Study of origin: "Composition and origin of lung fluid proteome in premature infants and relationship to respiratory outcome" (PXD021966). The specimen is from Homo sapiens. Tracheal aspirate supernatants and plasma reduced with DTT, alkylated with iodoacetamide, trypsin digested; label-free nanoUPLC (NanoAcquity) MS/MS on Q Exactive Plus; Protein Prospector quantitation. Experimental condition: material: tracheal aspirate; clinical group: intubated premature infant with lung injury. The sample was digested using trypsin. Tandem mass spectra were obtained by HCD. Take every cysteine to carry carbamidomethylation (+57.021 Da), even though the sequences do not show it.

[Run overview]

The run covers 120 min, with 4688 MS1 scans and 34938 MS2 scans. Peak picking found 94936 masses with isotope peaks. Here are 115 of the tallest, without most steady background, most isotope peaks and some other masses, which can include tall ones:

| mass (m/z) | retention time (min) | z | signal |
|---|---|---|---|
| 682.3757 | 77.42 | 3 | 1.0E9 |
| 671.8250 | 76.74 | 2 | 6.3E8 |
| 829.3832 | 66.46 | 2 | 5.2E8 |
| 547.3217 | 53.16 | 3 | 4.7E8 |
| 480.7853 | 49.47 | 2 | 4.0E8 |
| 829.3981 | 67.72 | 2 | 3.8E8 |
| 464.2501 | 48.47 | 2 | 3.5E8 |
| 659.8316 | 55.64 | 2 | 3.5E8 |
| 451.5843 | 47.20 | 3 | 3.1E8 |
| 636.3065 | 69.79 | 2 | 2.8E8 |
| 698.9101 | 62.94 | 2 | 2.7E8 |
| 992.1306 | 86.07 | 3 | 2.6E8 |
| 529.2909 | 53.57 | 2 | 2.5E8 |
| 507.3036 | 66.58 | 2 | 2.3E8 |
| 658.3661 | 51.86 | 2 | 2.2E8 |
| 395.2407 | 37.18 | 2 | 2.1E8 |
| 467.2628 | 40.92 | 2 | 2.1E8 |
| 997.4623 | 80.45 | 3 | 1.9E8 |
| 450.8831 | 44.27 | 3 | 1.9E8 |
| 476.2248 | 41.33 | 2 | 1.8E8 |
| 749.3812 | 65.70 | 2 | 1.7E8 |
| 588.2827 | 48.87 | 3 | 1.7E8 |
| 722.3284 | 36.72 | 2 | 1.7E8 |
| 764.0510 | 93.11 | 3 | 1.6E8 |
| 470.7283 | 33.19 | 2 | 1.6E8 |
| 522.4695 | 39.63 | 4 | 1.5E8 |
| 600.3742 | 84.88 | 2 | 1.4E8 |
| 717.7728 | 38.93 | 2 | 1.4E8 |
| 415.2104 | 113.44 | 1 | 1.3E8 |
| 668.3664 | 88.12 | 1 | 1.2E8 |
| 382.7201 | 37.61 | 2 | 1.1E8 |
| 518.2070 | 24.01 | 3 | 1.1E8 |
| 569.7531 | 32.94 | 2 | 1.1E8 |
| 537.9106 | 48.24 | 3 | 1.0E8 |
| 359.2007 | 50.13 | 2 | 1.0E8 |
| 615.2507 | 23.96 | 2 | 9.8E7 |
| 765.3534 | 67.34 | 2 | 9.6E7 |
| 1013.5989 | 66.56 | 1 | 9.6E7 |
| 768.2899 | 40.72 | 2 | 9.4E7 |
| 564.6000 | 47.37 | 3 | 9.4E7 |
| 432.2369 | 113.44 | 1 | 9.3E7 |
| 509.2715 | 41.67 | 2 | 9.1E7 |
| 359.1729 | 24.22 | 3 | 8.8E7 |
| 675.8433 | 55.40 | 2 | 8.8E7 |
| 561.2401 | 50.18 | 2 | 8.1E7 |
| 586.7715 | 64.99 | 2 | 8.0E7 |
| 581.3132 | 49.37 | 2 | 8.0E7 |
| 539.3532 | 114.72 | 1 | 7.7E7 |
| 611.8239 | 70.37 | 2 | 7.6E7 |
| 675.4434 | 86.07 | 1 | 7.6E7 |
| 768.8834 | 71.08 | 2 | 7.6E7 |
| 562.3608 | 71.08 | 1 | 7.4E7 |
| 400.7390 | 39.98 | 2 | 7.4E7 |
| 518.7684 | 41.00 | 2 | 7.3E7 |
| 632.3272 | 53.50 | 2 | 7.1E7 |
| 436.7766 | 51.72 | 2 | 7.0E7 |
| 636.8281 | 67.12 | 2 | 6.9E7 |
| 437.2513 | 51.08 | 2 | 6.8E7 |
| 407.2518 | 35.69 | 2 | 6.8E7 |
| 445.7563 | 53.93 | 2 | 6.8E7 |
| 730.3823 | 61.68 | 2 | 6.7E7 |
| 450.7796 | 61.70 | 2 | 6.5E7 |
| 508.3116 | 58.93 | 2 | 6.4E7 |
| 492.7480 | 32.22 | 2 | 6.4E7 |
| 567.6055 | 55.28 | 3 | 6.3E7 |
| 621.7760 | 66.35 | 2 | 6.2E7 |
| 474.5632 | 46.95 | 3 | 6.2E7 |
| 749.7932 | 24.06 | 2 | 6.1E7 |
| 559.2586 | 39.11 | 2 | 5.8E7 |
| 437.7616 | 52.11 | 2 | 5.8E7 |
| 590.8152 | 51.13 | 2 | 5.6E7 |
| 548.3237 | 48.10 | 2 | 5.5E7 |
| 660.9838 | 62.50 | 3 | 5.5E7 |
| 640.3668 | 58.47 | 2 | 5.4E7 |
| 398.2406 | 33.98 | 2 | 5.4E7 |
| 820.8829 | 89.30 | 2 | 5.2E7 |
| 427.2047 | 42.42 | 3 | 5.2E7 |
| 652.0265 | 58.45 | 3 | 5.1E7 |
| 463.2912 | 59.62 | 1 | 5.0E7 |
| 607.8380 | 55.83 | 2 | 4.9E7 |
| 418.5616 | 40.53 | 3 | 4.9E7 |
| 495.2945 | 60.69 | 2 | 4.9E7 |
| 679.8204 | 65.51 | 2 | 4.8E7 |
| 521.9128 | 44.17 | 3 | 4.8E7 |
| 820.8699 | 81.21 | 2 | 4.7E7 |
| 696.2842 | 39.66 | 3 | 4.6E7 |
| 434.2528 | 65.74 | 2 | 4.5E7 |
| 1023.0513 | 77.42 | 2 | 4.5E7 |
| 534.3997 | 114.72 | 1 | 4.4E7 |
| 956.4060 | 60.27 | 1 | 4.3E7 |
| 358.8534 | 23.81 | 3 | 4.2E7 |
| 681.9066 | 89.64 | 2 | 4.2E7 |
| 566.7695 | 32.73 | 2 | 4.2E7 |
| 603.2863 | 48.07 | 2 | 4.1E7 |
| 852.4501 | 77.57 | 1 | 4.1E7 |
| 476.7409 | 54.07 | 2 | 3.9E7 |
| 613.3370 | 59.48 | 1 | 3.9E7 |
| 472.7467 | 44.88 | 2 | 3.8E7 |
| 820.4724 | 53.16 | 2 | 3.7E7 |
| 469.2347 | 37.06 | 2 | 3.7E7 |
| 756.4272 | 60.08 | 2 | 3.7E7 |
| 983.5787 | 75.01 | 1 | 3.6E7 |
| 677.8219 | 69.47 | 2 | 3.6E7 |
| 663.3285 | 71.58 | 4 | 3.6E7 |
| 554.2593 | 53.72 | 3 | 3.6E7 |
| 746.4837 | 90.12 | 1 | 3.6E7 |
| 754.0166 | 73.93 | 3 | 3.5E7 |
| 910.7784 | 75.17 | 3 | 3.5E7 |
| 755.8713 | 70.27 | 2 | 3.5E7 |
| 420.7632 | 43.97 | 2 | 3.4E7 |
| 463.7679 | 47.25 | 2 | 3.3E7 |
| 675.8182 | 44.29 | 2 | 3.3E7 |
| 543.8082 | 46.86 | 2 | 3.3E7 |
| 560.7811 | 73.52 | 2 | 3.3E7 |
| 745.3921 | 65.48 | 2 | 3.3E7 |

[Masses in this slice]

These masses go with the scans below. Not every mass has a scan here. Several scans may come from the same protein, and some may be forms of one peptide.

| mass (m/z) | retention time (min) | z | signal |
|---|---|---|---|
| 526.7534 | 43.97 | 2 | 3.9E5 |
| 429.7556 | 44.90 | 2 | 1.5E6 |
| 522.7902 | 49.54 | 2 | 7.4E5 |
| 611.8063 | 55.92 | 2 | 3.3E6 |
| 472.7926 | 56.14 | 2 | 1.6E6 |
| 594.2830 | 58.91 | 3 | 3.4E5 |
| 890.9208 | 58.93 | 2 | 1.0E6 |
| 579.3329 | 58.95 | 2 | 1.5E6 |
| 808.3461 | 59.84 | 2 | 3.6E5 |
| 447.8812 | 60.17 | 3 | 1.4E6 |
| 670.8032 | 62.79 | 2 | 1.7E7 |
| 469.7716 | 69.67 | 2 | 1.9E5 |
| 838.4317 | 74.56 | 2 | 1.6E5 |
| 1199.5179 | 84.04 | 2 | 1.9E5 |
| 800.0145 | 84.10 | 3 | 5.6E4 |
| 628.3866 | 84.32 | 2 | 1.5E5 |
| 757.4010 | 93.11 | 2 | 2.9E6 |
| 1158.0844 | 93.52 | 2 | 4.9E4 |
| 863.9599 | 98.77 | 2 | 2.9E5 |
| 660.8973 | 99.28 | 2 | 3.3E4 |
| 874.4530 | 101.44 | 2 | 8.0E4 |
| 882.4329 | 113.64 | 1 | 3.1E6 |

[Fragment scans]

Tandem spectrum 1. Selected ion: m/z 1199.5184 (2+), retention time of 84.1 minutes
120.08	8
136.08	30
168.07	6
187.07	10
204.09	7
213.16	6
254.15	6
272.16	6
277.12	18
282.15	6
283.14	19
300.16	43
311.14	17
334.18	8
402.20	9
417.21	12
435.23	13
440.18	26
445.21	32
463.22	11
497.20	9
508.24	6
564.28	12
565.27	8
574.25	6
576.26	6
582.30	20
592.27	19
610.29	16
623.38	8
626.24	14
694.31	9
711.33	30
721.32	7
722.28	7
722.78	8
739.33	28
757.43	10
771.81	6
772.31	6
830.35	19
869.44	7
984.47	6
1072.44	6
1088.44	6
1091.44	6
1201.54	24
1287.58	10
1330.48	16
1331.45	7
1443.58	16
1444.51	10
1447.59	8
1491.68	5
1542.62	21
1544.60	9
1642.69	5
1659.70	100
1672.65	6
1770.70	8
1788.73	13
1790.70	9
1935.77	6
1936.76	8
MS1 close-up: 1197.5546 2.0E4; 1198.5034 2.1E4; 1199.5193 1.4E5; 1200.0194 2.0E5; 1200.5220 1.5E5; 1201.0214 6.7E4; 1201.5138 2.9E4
Peaks accounted for: y6 = 623.38, y8 +MD = 869.44, y9 +D = 984.47, y12 +SSE = 1287.58, y13 +C = 1447.59, y15 +PD = 1659.70, y15^2+ = 830.35, y16 +E = 1788.73, y17 +F = 1935.77, b2 +EG = 187.07, b3 +I = 300.16, b4 +Y = 463.22, b5 +F = 610.29, b6 +E = 739.33, b19^2+ = 1091.44, y16-18 = 1770.70, b3-18 = 282.15, b4-18 = 445.21, b5-18 = 592.27, b6-18 = 721.32, a3 = 272.16, a6 = 711.33, internal VL = 213.16, internal FE = 277.12, internal YF-28 = 283.14, internal YF = 311.14, internal GIY = 334.18, internal YFE = 440.18, imm(F) = 120.08, imm(Y) = 136.08
Rank 1: EGIYFEPDCSSEDMDHGVLVV
Est. probability: 99%
Protein: Procathepsin L (CTSL, P07711)

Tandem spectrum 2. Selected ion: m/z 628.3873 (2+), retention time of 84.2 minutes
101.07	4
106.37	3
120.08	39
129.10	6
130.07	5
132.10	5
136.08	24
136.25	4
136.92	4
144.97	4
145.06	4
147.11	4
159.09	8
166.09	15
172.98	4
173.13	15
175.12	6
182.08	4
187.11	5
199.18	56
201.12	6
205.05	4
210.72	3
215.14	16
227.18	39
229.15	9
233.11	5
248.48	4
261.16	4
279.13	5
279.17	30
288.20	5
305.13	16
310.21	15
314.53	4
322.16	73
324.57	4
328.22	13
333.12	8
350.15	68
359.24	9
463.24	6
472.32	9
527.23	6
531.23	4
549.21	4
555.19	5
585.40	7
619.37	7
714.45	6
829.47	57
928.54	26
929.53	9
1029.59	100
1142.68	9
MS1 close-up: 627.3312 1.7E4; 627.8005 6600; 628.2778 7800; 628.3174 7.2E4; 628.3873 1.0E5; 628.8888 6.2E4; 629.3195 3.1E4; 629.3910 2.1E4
Peaks accounted for: y1 +R = 175.12, y2 +I = 288.20, y3 +A = 359.24, y4 +L = 472.32, y5 +L = 585.40, y6 +E = 714.45, y7 +D = 829.47, y8 +V = 928.54, y9 +T = 1029.59, y10 +L = 1142.68, b2 +IL = 227.18, b3 +T = 328.22, b3-18 = 310.21, a2 = 199.18, prec-18^2+ = 619.37, internal TV-28 = 173.13, internal TV = 201.12, internal LT = 215.14
Rank 1: ILTVDELLAIR
Est. probability: 99%
Protein: Lysosome-associated membrane glycoprotein 2 (LAMP2, P13473)

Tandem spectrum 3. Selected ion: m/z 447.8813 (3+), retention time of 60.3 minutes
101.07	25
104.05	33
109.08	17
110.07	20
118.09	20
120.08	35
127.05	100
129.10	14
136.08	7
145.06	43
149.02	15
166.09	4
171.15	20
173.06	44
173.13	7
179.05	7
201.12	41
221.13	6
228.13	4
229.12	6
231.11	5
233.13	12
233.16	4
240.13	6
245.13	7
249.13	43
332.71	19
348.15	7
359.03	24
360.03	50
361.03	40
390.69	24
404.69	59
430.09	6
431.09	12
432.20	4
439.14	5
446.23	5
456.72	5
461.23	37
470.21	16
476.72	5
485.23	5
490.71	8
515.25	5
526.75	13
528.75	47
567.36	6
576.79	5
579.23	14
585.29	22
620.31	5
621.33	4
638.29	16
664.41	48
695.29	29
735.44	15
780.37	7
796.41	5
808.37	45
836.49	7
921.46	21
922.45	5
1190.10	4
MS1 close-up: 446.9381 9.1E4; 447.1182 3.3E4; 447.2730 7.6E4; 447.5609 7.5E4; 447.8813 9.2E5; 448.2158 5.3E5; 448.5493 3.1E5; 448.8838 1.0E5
Peaks accounted for: y1 +V = 118.09, y2 +M = 249.13, y7^2+ = 456.72, y8^2+ +G = 485.23, y9^2+ +S = 528.75, y10^2+ +L = 585.29, b2 +GD = 173.06, b9^2+ = 490.71, a2 = 145.06, imm(M) = 104.05, imm(H) = 110.07, imm(F) = 120.08
Rank 1: GDLSGHFEHLMV
Est. probability: 99%
Protein: Annexin A3 (ANXA3, P12429)

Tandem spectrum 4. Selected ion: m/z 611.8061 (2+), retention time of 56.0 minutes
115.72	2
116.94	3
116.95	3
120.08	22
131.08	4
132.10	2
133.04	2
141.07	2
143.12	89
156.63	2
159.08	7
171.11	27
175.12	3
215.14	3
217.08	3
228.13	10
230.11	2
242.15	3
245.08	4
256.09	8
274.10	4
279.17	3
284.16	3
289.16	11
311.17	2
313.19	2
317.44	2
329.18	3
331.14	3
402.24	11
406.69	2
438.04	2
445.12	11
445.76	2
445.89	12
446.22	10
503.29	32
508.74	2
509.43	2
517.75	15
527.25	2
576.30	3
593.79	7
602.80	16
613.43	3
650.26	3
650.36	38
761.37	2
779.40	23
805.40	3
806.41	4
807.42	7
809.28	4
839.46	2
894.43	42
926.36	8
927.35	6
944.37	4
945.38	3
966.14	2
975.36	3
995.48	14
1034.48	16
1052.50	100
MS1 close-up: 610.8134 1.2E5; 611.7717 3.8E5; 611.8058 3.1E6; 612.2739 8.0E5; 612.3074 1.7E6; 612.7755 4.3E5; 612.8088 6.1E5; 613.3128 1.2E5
Peaks accounted for: y1 +R = 175.12, y2 +N = 289.16, y3 +L = 402.24, y4 +T = 503.29, y5 +F = 650.36, y6 +E = 779.40, y7 +D = 894.43, y8 +T = 995.48, y9 +G = 1052.50, b2 +GI = 171.11, b3 +G = 228.13, b4 +T = 329.18, y9-18 = 1034.48, y9-18^2+ = 517.75, b4-18 = 311.17, a2 = 143.12, prec-18^2+ = 602.80, internal GT-28 = 131.08, internal GT-18 = 141.07, internal GT = 159.08, internal TL = 215.14, internal TD = 217.08, internal DE = 245.08, internal GTD-18 = 256.09, internal GTD = 274.10, imm(F) = 120.08
Rank 1: GIGTDEFTLNR
Est. probability: 99%
Protein: Annexin A3 (ANXA3, P12429)

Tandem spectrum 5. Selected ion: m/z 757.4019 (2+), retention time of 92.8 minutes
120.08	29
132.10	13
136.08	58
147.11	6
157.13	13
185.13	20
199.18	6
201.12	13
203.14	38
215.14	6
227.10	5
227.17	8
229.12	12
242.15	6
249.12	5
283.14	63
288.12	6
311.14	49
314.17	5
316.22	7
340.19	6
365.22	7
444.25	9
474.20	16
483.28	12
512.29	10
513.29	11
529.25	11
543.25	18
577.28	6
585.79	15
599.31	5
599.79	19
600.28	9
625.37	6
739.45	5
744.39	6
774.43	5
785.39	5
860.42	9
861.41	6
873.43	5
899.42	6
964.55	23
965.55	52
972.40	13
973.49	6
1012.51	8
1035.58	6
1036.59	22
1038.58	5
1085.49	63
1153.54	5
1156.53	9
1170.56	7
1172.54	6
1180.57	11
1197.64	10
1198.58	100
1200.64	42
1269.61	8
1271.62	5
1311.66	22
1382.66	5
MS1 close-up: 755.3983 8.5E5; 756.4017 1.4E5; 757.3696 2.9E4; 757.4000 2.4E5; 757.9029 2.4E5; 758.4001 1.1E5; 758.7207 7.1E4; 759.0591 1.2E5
Peaks accounted for: y1 +I = 132.10, y2 +A = 203.14, y3 +L = 316.22, b9 = 972.40, b10 +L = 1085.49, b10^2+ = 543.25, b11 +L = 1198.58, b11^2+ = 599.79, b12 +L = 1311.66, y2-18 = 185.13, b11-18 = 1180.57, imm(F) = 120.08
Rank 1: GELSGHFEDLLLAI
Est. probability: 80%
Protein: Annexin A3 (ANXA3, P12429), if the peptide is right

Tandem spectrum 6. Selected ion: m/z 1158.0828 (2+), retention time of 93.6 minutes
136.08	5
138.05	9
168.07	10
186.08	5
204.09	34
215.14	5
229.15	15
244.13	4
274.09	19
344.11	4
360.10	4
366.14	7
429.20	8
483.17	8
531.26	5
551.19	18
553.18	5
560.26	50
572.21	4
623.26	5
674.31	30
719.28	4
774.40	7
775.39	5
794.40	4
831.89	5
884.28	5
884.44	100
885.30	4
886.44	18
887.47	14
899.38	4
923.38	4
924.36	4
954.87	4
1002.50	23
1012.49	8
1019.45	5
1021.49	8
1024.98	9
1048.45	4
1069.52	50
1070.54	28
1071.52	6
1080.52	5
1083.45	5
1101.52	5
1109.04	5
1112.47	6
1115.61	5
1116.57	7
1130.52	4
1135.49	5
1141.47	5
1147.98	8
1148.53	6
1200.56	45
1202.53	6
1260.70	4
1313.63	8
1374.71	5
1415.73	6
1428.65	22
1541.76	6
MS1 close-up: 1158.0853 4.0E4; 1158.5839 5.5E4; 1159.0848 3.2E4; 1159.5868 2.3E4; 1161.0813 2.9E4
Peaks accounted for: y4 = 560.26, y5 +N = 674.31, y7 +PI = 884.44, y8 +Q = 1012.49, y9 +G = 1069.52, y10 +M = 1200.56, y11 +I = 1313.63, y12 +D = 1428.65, y13 +L = 1541.76, b7 = 774.40, b8 +L = 887.47, b9 +D = 1002.50, b10 +I = 1115.61, internal LAED = 429.20
Rank 1: VVLAEDFLDIMGQPINPQCR
Est. probability: 90%
Protein: V-type proton ATPase subunit B, brain isoform (ATP6V1B2, P21281)

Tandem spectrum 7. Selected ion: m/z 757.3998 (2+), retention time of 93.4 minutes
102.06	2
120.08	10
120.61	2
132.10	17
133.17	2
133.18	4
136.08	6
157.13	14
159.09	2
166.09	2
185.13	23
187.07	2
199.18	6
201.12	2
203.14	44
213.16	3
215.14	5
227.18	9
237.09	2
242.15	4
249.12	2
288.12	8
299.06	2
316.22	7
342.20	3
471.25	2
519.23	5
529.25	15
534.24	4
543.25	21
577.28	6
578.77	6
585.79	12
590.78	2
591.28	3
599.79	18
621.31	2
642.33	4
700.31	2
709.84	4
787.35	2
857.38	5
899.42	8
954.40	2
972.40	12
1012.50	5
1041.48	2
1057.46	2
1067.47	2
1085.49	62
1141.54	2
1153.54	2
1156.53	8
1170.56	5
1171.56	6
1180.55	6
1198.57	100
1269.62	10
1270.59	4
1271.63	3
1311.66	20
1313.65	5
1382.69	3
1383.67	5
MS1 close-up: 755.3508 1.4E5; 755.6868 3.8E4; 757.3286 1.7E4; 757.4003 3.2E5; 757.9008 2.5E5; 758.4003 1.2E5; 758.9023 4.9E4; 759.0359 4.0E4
Peaks accounted for: y1 +I = 132.10, y2 +A = 203.14, y3 +L = 316.22, b2 +GE = 187.07, b8 = 857.38, b9 +D = 972.40, b10 +L = 1085.49, b10^2+ = 543.25, b11 +L = 1198.57, b11^2+ = 599.79, b12 +L = 1311.66, b13 +A = 1382.69, y2-18 = 185.13, b9-18 = 954.40, b10-18 = 1067.47, b10-18^2+ = 534.24, b11-18^2+ = 590.78, internal LL-28 = 199.18, internal LS = 201.12, internal LL = 227.18, internal DLL = 342.20, imm(E) = 102.06, imm(F) = 120.08, b11-18^2+ isotope = 591.28
Rank 1: GELSGHFEDLLLAI
Est. probability: 99%
Protein: Annexin A3 (ANXA3, P12429)

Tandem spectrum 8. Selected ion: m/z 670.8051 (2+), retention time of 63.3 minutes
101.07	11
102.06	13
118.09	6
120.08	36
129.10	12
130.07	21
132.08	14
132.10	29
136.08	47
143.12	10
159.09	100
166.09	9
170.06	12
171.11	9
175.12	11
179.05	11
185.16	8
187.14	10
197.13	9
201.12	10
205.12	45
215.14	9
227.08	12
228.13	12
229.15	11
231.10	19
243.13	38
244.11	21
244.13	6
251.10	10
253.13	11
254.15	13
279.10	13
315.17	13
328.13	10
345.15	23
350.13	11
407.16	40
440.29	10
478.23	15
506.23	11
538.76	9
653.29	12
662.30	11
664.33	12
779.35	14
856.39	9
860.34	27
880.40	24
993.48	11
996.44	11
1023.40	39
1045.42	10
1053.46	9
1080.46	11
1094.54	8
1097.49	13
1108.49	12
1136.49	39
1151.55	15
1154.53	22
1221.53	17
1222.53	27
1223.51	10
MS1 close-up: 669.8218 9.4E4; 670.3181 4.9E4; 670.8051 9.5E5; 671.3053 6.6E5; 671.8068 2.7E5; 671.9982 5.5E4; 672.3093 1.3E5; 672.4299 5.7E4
Peaks accounted for: y1 +I = 132.10, y8 = 996.44, y9 +T = 1097.49, y10 +G = 1154.53, b2 +WG = 244.11, b3 +T = 345.15, b9 = 1080.46, y2-18 = 243.13, prec-17^2+ = 662.30, imm(E) = 102.06, imm(F) = 120.08, imm(W) = 159.09
Rank 1: WGTDEDKFTEI
Est. probability: 99%
Protein: Annexin A3 (ANXA3, P12429)

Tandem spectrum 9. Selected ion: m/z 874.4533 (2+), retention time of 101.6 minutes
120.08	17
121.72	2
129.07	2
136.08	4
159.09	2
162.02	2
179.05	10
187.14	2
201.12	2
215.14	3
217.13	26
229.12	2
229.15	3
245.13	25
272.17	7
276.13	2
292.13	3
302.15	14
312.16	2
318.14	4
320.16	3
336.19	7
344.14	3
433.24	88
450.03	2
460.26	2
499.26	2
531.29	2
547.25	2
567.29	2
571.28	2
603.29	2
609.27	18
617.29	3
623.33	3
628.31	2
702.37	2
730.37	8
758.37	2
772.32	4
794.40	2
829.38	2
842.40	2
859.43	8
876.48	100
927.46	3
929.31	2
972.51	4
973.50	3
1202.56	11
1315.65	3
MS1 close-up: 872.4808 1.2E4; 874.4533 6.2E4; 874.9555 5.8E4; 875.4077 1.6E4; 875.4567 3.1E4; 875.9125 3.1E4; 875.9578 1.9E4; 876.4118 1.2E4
Peaks accounted for: y3 +FGI = 336.19, y4 +P = 433.24, b2 +QF = 276.13, b8 = 859.43, b9 +I = 972.51, b11 +DD = 1202.56, b12 +I = 1315.65, y7-18 = 758.37, b4-18 = 499.26, b5-17 = 571.28, b8-17 = 842.40, internal PFG = 302.15, internal IDD = 344.14, internal FLQA = 460.26, imm(F) = 120.08
Rank 1: QFLQAAEAIDDIPFGI
Est. probability: 90%
Protein: Protein disulfide-isomerase (P4HB, P07237)

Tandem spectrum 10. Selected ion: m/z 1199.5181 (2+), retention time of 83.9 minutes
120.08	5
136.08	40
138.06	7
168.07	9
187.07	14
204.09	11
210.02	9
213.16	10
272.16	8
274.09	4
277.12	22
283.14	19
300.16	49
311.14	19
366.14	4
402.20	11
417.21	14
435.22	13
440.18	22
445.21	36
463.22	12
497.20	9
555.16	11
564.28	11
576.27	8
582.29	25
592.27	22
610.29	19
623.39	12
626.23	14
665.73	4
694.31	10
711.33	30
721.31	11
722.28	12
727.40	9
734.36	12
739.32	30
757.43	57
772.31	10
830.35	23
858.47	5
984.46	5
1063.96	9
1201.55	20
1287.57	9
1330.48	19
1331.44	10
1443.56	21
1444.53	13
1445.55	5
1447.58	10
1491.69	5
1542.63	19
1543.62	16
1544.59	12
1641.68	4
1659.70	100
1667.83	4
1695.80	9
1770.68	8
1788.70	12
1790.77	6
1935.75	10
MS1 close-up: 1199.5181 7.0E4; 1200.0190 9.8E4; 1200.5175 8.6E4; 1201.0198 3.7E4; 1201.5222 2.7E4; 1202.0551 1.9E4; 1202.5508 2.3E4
The same precursor as scan 1 and at about the same time. Shared peaks include scan 1's b2, b3, b4, b5, b6, y6, y15 and y15^2+.
Peaks accounted for: y6 = 623.39, y15 = 1659.70, y15^2+ = 830.35, b2 +EG = 187.07, b3 +I = 300.16, b4 +Y = 463.22, b5 +F = 610.29, b6 +E = 739.32, y15-18 = 1641.68, b4-18 = 445.21, b5-18 = 592.27, b6-18 = 721.31, a3 = 272.16, a4 = 435.22, a5 = 582.29, a6 = 711.33, internal YFE = 440.18, imm(F) = 120.08, imm(Y) = 136.08
Rank 1: EGIYFEPDCSSEDMDHGVLVV
Est. probability: 90%
Protein: Procathepsin L (CTSL, P07711)

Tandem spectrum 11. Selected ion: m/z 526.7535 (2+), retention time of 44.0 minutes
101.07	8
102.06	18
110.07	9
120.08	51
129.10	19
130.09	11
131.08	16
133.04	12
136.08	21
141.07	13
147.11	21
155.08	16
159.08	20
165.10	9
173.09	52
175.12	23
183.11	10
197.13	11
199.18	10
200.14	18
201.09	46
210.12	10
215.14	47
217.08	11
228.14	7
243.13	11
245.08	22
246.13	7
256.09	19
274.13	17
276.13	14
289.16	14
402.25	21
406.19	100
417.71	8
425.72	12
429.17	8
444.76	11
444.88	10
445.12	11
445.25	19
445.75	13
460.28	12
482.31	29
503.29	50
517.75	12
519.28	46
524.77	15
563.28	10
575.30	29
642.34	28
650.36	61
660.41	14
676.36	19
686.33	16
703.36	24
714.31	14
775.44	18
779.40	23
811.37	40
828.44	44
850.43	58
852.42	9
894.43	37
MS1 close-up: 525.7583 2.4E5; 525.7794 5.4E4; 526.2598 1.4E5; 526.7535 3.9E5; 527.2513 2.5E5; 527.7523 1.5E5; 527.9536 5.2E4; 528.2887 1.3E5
Against scan 4, this peptide measures about 170.11 Da lighter. The peaks in common include scan 4's y1, y2, y3, y4, y5, y6 and y7. Moved by the same mass: that scan's b4 to 159.08 (b2 here).
Peaks accounted for: y1 +R = 175.12, y2 +N = 289.16, y3 +L = 402.25, y4 +T = 503.29, y5 +F = 650.36, y6 +E = 779.40, y7 +D = 894.43, b2 +GT = 159.08, b2-18 = 141.07, b3-18 = 256.09, a2 = 131.08, prec-18^2+ = 517.75, imm(E) = 102.06, imm(F) = 120.08
Rank 1: GTDEFTLNR
Est. probability: 99%
Protein: Annexin A3 (ANXA3, P12429)

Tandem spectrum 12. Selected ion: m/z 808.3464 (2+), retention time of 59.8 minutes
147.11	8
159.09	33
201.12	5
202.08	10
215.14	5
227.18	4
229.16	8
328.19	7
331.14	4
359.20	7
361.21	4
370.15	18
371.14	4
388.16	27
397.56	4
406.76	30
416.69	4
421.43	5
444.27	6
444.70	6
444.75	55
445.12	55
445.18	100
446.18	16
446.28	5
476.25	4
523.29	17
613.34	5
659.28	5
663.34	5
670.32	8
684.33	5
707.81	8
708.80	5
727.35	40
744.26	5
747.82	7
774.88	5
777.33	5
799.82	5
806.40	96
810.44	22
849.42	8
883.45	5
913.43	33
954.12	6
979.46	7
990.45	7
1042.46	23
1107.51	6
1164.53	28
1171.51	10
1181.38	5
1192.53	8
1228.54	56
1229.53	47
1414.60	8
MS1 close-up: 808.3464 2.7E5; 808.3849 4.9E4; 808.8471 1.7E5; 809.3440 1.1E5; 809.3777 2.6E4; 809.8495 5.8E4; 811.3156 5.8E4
Peaks accounted for: y1 +K = 147.11, y5 = 523.29, y6 +M[Oxidation] = 670.32, y7 +G = 727.35, y8 +W = 913.43, y9 +E = 1042.46, y10 +E = 1171.51, y11 +G = 1228.54, y12 +W = 1414.60, y12^2+ = 707.81, b2 +NS = 202.08, b3 +W = 388.16, b4 +G = 445.18, y2-17 = 229.16, y7-64 = 663.34, y8-64 = 849.42, y10-64 = 1107.51, b3-18 = 370.15, b3-17 = 371.14, internal SWG = 331.14, imm(W) = 159.09
Rank 1: NSWGEEWGM[Oxidation]GGYVK
Est. probability: 99%
Protein: Procathepsin L (CTSL, P07711)

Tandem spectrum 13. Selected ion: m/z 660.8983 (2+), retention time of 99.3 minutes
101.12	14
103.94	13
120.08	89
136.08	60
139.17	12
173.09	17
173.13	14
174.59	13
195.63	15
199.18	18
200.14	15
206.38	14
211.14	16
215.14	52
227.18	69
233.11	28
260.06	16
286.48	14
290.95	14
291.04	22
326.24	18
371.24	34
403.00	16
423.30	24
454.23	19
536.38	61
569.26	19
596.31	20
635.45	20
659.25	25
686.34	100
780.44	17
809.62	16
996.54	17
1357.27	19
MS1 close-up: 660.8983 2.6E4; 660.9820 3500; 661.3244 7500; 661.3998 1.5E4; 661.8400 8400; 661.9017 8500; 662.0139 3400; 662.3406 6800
Peaks accounted for: y2 +DV = 233.11, y6 = 686.34, b2 +LL = 227.18, b3 +V = 326.24, b4 +P = 423.30, b5 +L = 536.38, b6 +V = 635.45, a2 = 199.18, internal PDLQ = 454.23, internal PDLQD = 569.26
Rank 1: LLVPLVPDLQDV
Est. probability: 90%
Protein: Extended synaptotagmin-1 (ESYT1, Q9BSJ8)

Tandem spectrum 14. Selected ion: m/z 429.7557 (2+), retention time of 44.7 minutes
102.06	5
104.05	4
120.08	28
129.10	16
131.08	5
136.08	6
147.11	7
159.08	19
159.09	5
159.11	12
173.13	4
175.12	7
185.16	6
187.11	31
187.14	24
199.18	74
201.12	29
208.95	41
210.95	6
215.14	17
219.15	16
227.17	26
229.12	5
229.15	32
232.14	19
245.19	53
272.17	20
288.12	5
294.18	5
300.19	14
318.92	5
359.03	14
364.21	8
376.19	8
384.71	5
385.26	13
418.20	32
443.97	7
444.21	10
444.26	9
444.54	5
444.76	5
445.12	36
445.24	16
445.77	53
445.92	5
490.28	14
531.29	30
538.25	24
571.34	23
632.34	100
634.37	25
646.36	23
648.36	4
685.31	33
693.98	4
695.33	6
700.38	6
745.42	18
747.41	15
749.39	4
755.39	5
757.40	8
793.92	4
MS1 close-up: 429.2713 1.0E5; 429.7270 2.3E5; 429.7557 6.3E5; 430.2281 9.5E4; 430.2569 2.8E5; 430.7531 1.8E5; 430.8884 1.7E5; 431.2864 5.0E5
Peaks accounted for: y1 +R = 175.12, y2 +G = 232.14, y4 +AD = 418.20, y5 +L = 531.29, y6 +T = 632.34, y7 +L = 745.42, b2 +LL = 227.17, y7-18^2+ = 364.21, a2 = 199.18
Rank 1: LLTLADGR
Est. probability: 99%
Protein: Annexin A3 (ANXA3, P12429)

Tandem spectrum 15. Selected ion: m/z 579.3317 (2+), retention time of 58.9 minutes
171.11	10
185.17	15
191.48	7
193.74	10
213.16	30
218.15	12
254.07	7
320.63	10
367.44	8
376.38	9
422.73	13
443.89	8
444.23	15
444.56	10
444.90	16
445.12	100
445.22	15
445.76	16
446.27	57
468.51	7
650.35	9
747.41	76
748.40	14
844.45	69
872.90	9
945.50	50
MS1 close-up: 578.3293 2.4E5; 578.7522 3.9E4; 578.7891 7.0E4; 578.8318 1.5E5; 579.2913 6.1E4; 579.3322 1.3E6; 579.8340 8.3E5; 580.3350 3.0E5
Peaks accounted for: y2 +AK = 218.15, y6 = 650.35, y7 +P = 747.41, y8 +P = 844.45, y8^2+ = 422.73, y9 +T = 945.50, b2 +LV = 213.16, a2 = 185.17, internal AV = 171.11
Rank 1: LVTPPAVFDAK
Est. probability: 99%
Protein: Annexin A3 (ANXA3, P12429)

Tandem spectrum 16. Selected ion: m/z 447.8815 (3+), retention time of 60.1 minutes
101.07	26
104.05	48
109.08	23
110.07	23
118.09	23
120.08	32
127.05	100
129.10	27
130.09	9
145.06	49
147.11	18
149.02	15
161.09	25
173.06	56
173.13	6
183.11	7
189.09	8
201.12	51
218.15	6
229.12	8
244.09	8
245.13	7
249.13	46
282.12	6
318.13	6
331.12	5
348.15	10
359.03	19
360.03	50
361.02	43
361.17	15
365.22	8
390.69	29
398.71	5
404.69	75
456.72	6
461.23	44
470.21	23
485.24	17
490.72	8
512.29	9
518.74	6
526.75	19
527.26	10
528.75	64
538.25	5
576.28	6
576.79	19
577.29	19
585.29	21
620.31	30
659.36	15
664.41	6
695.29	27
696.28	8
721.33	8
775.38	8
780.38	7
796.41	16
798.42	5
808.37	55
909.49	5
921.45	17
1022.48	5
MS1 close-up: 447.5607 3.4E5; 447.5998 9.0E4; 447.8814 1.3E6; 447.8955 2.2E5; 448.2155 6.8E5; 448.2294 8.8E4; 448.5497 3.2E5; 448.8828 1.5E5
The same precursor as scan 3 and at about the same time. The peaks in common include scan 3's b2, b9^2+, y1, y2, y7^2+, y8^2+, y9^2+ and y10^2+.
Peaks accounted for: y1 +V = 118.09, y2 +M = 249.13, y6 = 775.38, y7^2+ +H = 456.72, y8^2+ +G = 485.24, y9^2+ +S = 528.75, y10^2+ +L = 585.29, b2 +GD = 173.06, b9^2+ = 490.72, y10-18^2+ = 576.28, b10-18^2+ = 538.25, a2 = 145.06, internal SGH = 282.12, internal FEHL = 527.26, imm(M) = 104.05, imm(H) = 110.07, imm(F) = 120.08
Rank 1: GDLSGHFEHLMV
Est. probability: 99%
Protein: Annexin A3 (ANXA3, P12429)

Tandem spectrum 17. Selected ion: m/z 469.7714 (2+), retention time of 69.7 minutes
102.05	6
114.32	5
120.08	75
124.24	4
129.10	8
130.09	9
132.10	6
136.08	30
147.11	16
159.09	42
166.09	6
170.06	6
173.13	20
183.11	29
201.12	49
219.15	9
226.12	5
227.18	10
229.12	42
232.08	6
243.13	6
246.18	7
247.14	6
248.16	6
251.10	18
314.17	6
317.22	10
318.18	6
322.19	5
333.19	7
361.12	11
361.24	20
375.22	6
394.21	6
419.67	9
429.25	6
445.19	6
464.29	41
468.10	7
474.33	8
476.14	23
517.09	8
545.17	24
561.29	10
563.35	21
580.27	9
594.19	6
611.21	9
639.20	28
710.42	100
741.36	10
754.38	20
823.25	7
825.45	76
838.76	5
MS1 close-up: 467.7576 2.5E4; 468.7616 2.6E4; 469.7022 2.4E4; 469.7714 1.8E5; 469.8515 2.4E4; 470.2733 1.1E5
Peaks accounted for: y1 +K = 147.11, y2 +V = 246.18, y3 +A = 317.22, y4 +F = 464.29, y5 +V = 563.35, y6 +F = 710.42, y7 +D = 825.45, b2 +LD = 229.12, y1-18 = 129.10, y1-17 = 130.09, a2 = 201.12, internal FV-28 = 219.15, internal FV = 247.14, internal VFA = 318.18, imm(F) = 120.08
Rank 1: LDFVFAVK
Est. probability: 99%
Protein: Lysosome-associated membrane glycoprotein 2 (LAMP2, P13473)

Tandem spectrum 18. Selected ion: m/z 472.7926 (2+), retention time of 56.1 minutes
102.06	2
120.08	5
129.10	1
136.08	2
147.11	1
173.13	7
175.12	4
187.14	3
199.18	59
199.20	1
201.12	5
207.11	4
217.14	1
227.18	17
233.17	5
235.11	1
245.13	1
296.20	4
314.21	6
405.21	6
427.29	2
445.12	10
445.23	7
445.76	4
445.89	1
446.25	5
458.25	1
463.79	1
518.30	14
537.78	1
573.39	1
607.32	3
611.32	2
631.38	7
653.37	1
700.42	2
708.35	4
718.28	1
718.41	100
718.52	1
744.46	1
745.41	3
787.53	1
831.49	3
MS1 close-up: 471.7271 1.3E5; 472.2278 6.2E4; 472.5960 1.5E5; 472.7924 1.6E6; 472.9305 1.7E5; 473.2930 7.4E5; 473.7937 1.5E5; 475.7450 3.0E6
Peaks accounted for: y1 +R = 175.12, y3 +TE = 405.21, y4 +L = 518.30, y5 +I = 631.38, y6 +S = 718.41, y7 +I = 831.49, b2 +LI = 227.18, b3 +S = 314.21, b4 +I = 427.29, b3-18 = 296.20, a2 = 199.18, prec-18^2+ = 463.79, internal IS-28 = 173.13, internal IS = 201.12, imm(E) = 102.06
Rank 1: LISILTER
Est. probability: 99%
Protein: Annexin A3 (ANXA3, P12429)

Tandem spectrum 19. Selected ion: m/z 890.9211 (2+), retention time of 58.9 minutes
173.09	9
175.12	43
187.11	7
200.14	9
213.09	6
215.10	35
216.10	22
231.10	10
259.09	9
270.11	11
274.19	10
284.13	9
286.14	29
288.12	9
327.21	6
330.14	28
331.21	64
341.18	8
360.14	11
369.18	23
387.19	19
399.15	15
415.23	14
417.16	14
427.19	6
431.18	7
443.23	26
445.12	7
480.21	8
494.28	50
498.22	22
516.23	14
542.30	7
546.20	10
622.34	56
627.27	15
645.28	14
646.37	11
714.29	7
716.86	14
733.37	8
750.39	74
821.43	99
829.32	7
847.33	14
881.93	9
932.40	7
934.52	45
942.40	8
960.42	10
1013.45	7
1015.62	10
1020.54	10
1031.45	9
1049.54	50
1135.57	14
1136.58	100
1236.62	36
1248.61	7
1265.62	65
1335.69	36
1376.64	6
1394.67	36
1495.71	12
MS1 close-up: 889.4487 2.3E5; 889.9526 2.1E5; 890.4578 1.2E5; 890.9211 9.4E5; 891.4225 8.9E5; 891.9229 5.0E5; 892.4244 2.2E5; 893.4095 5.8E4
Peaks accounted for: y1 +R = 175.12, y2 +V = 274.19, y3 +G = 331.21, y4 +Y = 494.28, y5 +Q = 622.34, y6 +Q = 750.39, y7 +A = 821.43, y8 +L = 934.52, y9 +D = 1049.54, y10 +S = 1136.58, y11 +E = 1265.62, y12 +E = 1394.67, y13 +T = 1495.71, b2 +VD = 215.10, b3 +A = 286.14, b4 +T = 387.19, b5 +E = 516.23, b6 +E = 645.28, b8 +SD = 847.33, b9 +L = 960.42, b10 +A = 1031.45, y6-17 = 733.37, y11-17 = 1248.61, b4-18 = 369.18, b5-18 = 498.22, b6-18 = 627.27, b7-18 = 714.29, b8-18 = 829.32, b9-18 = 942.40, b10-18 = 1013.45, a2 = 187.11, internal AT = 173.09, internal TE-18 = 213.09, internal TE = 231.10, internal EE = 259.09, internal DAT-18 = 270.11, internal DAT = 288.12, internal TEE = 360.14, internal DATE = 417.16
Rank 1: VDATEESDLAQQYGVR
Est. probability: 99%
Protein: Protein disulfide-isomerase (P4HB, P07237)

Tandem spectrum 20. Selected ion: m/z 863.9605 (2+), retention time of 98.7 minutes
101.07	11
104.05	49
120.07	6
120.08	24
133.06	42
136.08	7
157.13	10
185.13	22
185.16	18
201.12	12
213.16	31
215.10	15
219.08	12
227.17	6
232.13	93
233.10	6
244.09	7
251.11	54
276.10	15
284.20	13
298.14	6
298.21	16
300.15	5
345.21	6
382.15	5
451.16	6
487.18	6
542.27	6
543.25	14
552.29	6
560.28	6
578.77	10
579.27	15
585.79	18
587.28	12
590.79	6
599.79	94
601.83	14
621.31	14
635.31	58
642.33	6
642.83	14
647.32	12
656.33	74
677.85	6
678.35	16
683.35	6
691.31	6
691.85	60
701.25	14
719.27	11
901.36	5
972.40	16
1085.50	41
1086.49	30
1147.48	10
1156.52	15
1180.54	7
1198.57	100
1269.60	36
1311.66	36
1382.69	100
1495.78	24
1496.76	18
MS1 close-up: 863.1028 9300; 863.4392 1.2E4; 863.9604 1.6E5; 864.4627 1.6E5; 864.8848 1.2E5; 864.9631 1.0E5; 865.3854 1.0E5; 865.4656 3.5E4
Relative to scan 7, this peptide measures about 213.12 Da heavier. Recurring here: that scan's b9, b10, b10^2+, b11, b11^2+, b12 and b13.
Peaks accounted for: y1 +N = 133.06, y2 +V = 232.13, y3 +I = 345.21, b3 +GEL = 300.15, b9 = 972.40, b10 +L = 1085.50, b10^2+ = 543.25, b11 +L = 1198.57, b11^2+ = 599.79, b12 +L = 1311.66, b12^2+ = 656.33, b13 +A = 1382.69, b13^2+ = 691.85, b14 +I = 1495.78, y2-17 = 215.10, b11-18^2+ = 590.79, b12-18^2+ = 647.32, internal LA-28 = 157.13, internal LA = 185.13, internal IV-28 = 185.16, internal LS = 201.12, internal IV = 213.16, internal LL = 227.17, internal AIV = 284.20, internal LLA = 298.21, imm(F) = 120.08
Rank 1: GELSGHFEDLLLAIVN
Est. probability: 99%
Protein: Annexin A3 (ANXA3, P12429)

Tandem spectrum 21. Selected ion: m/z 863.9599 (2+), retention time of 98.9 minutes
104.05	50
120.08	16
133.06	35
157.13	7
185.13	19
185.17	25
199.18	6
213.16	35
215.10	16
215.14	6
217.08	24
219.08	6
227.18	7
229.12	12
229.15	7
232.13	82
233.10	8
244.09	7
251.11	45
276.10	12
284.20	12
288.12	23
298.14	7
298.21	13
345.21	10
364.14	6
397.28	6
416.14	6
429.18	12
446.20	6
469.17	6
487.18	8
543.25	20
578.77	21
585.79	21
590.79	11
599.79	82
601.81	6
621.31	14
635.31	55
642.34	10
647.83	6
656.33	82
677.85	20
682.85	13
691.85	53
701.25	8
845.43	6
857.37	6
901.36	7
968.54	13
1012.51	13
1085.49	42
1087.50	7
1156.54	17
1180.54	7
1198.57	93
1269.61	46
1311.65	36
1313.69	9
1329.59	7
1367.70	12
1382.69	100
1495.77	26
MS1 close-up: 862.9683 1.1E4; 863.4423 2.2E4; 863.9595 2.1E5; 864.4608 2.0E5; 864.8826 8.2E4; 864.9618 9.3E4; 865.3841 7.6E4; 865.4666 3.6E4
The same precursor as scan 20 and at about the same time. Recurring here: scan 20's b12, b12^2+, b13, b13^2+, b14, y1, y2 and y3.
Peaks accounted for: y1 +N = 133.06, y2 +V = 232.13, y3 +I = 345.21, b8 = 857.37, b10 +DL = 1085.49, b10^2+ = 543.25, b11 +L = 1198.57, b11^2+ = 599.79, b12 +L = 1311.65, b12^2+ = 656.33, b13 +A = 1382.69, b13^2+ = 691.85, b14 +I = 1495.77, y2-17 = 215.10, b11-18^2+ = 590.79, b13-18^2+ = 682.85, internal LA-28 = 157.13, internal LA = 185.13, internal IV-28 = 185.17, internal LL-28 = 199.18, internal IV = 213.16, internal LL = 227.18, internal DL = 229.12, internal AIV = 284.20, internal LLA = 298.21, internal LAIV = 397.28, imm(F) = 120.08
Rank 1: GELSGHFEDLLLAIVN
Est. probability: 90%
Protein: Annexin A3 (ANXA3, P12429)

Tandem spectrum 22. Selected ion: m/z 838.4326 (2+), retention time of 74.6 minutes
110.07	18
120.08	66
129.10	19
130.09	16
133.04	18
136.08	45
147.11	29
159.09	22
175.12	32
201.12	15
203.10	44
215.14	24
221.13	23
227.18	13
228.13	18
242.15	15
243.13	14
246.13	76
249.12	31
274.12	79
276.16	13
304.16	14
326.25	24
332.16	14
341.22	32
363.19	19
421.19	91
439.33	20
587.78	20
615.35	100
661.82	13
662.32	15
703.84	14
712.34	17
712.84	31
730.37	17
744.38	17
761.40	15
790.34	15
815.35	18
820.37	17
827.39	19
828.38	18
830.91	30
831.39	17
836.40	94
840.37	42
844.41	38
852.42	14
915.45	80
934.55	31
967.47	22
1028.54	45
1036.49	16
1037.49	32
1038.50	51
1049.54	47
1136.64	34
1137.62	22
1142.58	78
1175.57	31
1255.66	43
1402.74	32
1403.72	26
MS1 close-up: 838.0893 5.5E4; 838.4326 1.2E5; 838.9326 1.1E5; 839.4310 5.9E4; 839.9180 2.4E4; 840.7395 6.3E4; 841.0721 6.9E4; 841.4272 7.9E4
Peaks accounted for: y1 +R = 175.12, y2 +E = 304.16, y5 +PTI = 615.35, y6 +D = 730.37, y7 +N = 844.41, y8 +A = 915.45, y9 +L = 1028.54, y10 +N = 1142.58, y11 +L = 1255.66, y12 +F = 1402.74, b2 +CL = 274.12, b3 +F = 421.19, b6 +LNL = 761.40, y7-17 = 827.39, b6-17 = 744.38, a1 = 133.04, a2 = 246.13, internal TI = 215.14, internal LN = 228.13, internal IE = 243.13, internal LNL = 341.22, imm(F) = 120.08
Rank 1: CLFLNLANDPTIER
Est. probability: 99%
Protein: V-type proton ATPase subunit B, brain isoform (ATP6V1B2, P21281) (or a close relative)

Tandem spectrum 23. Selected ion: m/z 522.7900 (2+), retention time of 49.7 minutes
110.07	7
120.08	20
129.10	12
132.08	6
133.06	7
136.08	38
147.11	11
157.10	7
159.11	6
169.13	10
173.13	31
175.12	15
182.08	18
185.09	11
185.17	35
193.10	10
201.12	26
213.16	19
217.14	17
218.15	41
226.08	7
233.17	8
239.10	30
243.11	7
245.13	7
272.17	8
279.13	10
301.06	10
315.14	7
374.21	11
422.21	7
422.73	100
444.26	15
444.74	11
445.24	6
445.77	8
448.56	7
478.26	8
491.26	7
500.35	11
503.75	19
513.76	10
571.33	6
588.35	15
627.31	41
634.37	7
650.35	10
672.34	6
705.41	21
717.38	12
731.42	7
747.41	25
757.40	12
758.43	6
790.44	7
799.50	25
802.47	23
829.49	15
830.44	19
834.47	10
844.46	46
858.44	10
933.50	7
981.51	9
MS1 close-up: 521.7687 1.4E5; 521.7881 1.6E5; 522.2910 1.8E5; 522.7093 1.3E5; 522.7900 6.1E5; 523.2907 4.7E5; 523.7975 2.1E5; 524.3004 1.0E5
Compared with scan 15, this peptide measures about 113.08 Da lighter. Shared peaks include scan 15's y2, y6, y7, y8 and y8^2+.
Peaks accounted for: y1 +K = 147.11, y2 +A = 218.15, y6 = 650.35, y7 +P = 747.41, y7^2+ = 374.21, y8 +P = 844.46, y8^2+ = 422.73, b2 +VT = 201.12, y1-18 = 129.10, a2 = 173.13, internal PPAVFD = 627.31, imm(F) = 120.08
Rank 1: VTPPAVFDAK
Est. probability: 99%
Protein: Annexin A3 (ANXA3, P12429)

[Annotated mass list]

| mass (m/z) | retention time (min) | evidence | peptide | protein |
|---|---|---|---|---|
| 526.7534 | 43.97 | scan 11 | GTDEFTLNR | ANXA3 |
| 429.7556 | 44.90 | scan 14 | LLTLADGR | ANXA3 |
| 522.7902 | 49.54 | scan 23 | VTPPAVFDAK | ANXA3 |
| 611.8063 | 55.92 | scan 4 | GIGTDEFTLNR | ANXA3 |
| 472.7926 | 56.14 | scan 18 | LISILTER | ANXA3 |
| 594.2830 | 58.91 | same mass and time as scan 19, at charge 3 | VDATEESDLAQQYGVR | P4HB |
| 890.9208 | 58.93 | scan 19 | VDATEESDLAQQYGVR | P4HB |
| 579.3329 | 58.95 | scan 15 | LVTPPAVFDAK | ANXA3 |
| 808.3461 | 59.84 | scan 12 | NSWGEEWGM[Oxidation]GGYVK | CTSL |
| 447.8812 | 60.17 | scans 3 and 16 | GDLSGHFEHLMV | ANXA3 |
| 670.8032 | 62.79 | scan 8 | WGTDEDKFTEI | ANXA3 |
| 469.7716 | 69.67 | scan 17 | LDFVFAVK | LAMP2 |
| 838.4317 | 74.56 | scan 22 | CLFLNLANDPTIER | ATP6V1B2 (or a close relative) |
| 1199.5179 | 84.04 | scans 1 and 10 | EGIYFEPDCSSEDMDHGVLVV | CTSL |
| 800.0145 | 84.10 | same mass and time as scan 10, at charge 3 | EGIYFEPDCSSEDMDHGVLVV | CTSL |
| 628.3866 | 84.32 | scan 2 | ILTVDELLAIR | LAMP2 |
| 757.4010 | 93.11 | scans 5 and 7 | GELSGHFEDLLLAI | ANXA3 |
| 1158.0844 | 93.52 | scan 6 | VVLAEDFLDIMGQPINPQCR | ATP6V1B2 |
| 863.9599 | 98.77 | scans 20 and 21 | GELSGHFEDLLLAIVN | ANXA3 |
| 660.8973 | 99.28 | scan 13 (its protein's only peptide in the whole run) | LLVPLVPDLQDV | ESYT1 (rests on one peptide) |
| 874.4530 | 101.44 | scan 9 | QFLQAAEAIDDIPFGI | P4HB |
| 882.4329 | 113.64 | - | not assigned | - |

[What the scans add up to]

- Scans 1, 10 and 12: 2 peptides of Procathepsin L (CTSL, P07711). These scans cover residues 261-281 and 300-313 of its 333 residues.
- Scans 2 and 17: 2 peptides of Lysosome-associated membrane glycoprotein 2 (LAMP2, P13473). These scans cover residues 134-144 and 282-289 of its 410 residues.
- Scans 3, 4, 7, 8, 11, 14, 15, 16, 18, 20, 21 and 23: 10 peptides of Annexin A3 (ANXA3, P12429). These scans cover residues 41-48, 74-85, 87-97, 156-163, 190-200, 230-245 and 264-274 of its 323 residues. Scan 5 may belong here too.
- Scans 6 and 22: 2 peptides of V-type proton ATPase subunit B, brain isoform (ATP6V1B2, P21281). These scans cover residues 144-163 and 258-271 of its 511 residues. 1 of the peptides could also come from a close relative.
- Scans 9 and 19: 2 peptides of Protein disulfide-isomerase (P4HB, P07237). These scans cover residues 82-97 and 171-186 of its 508 residues.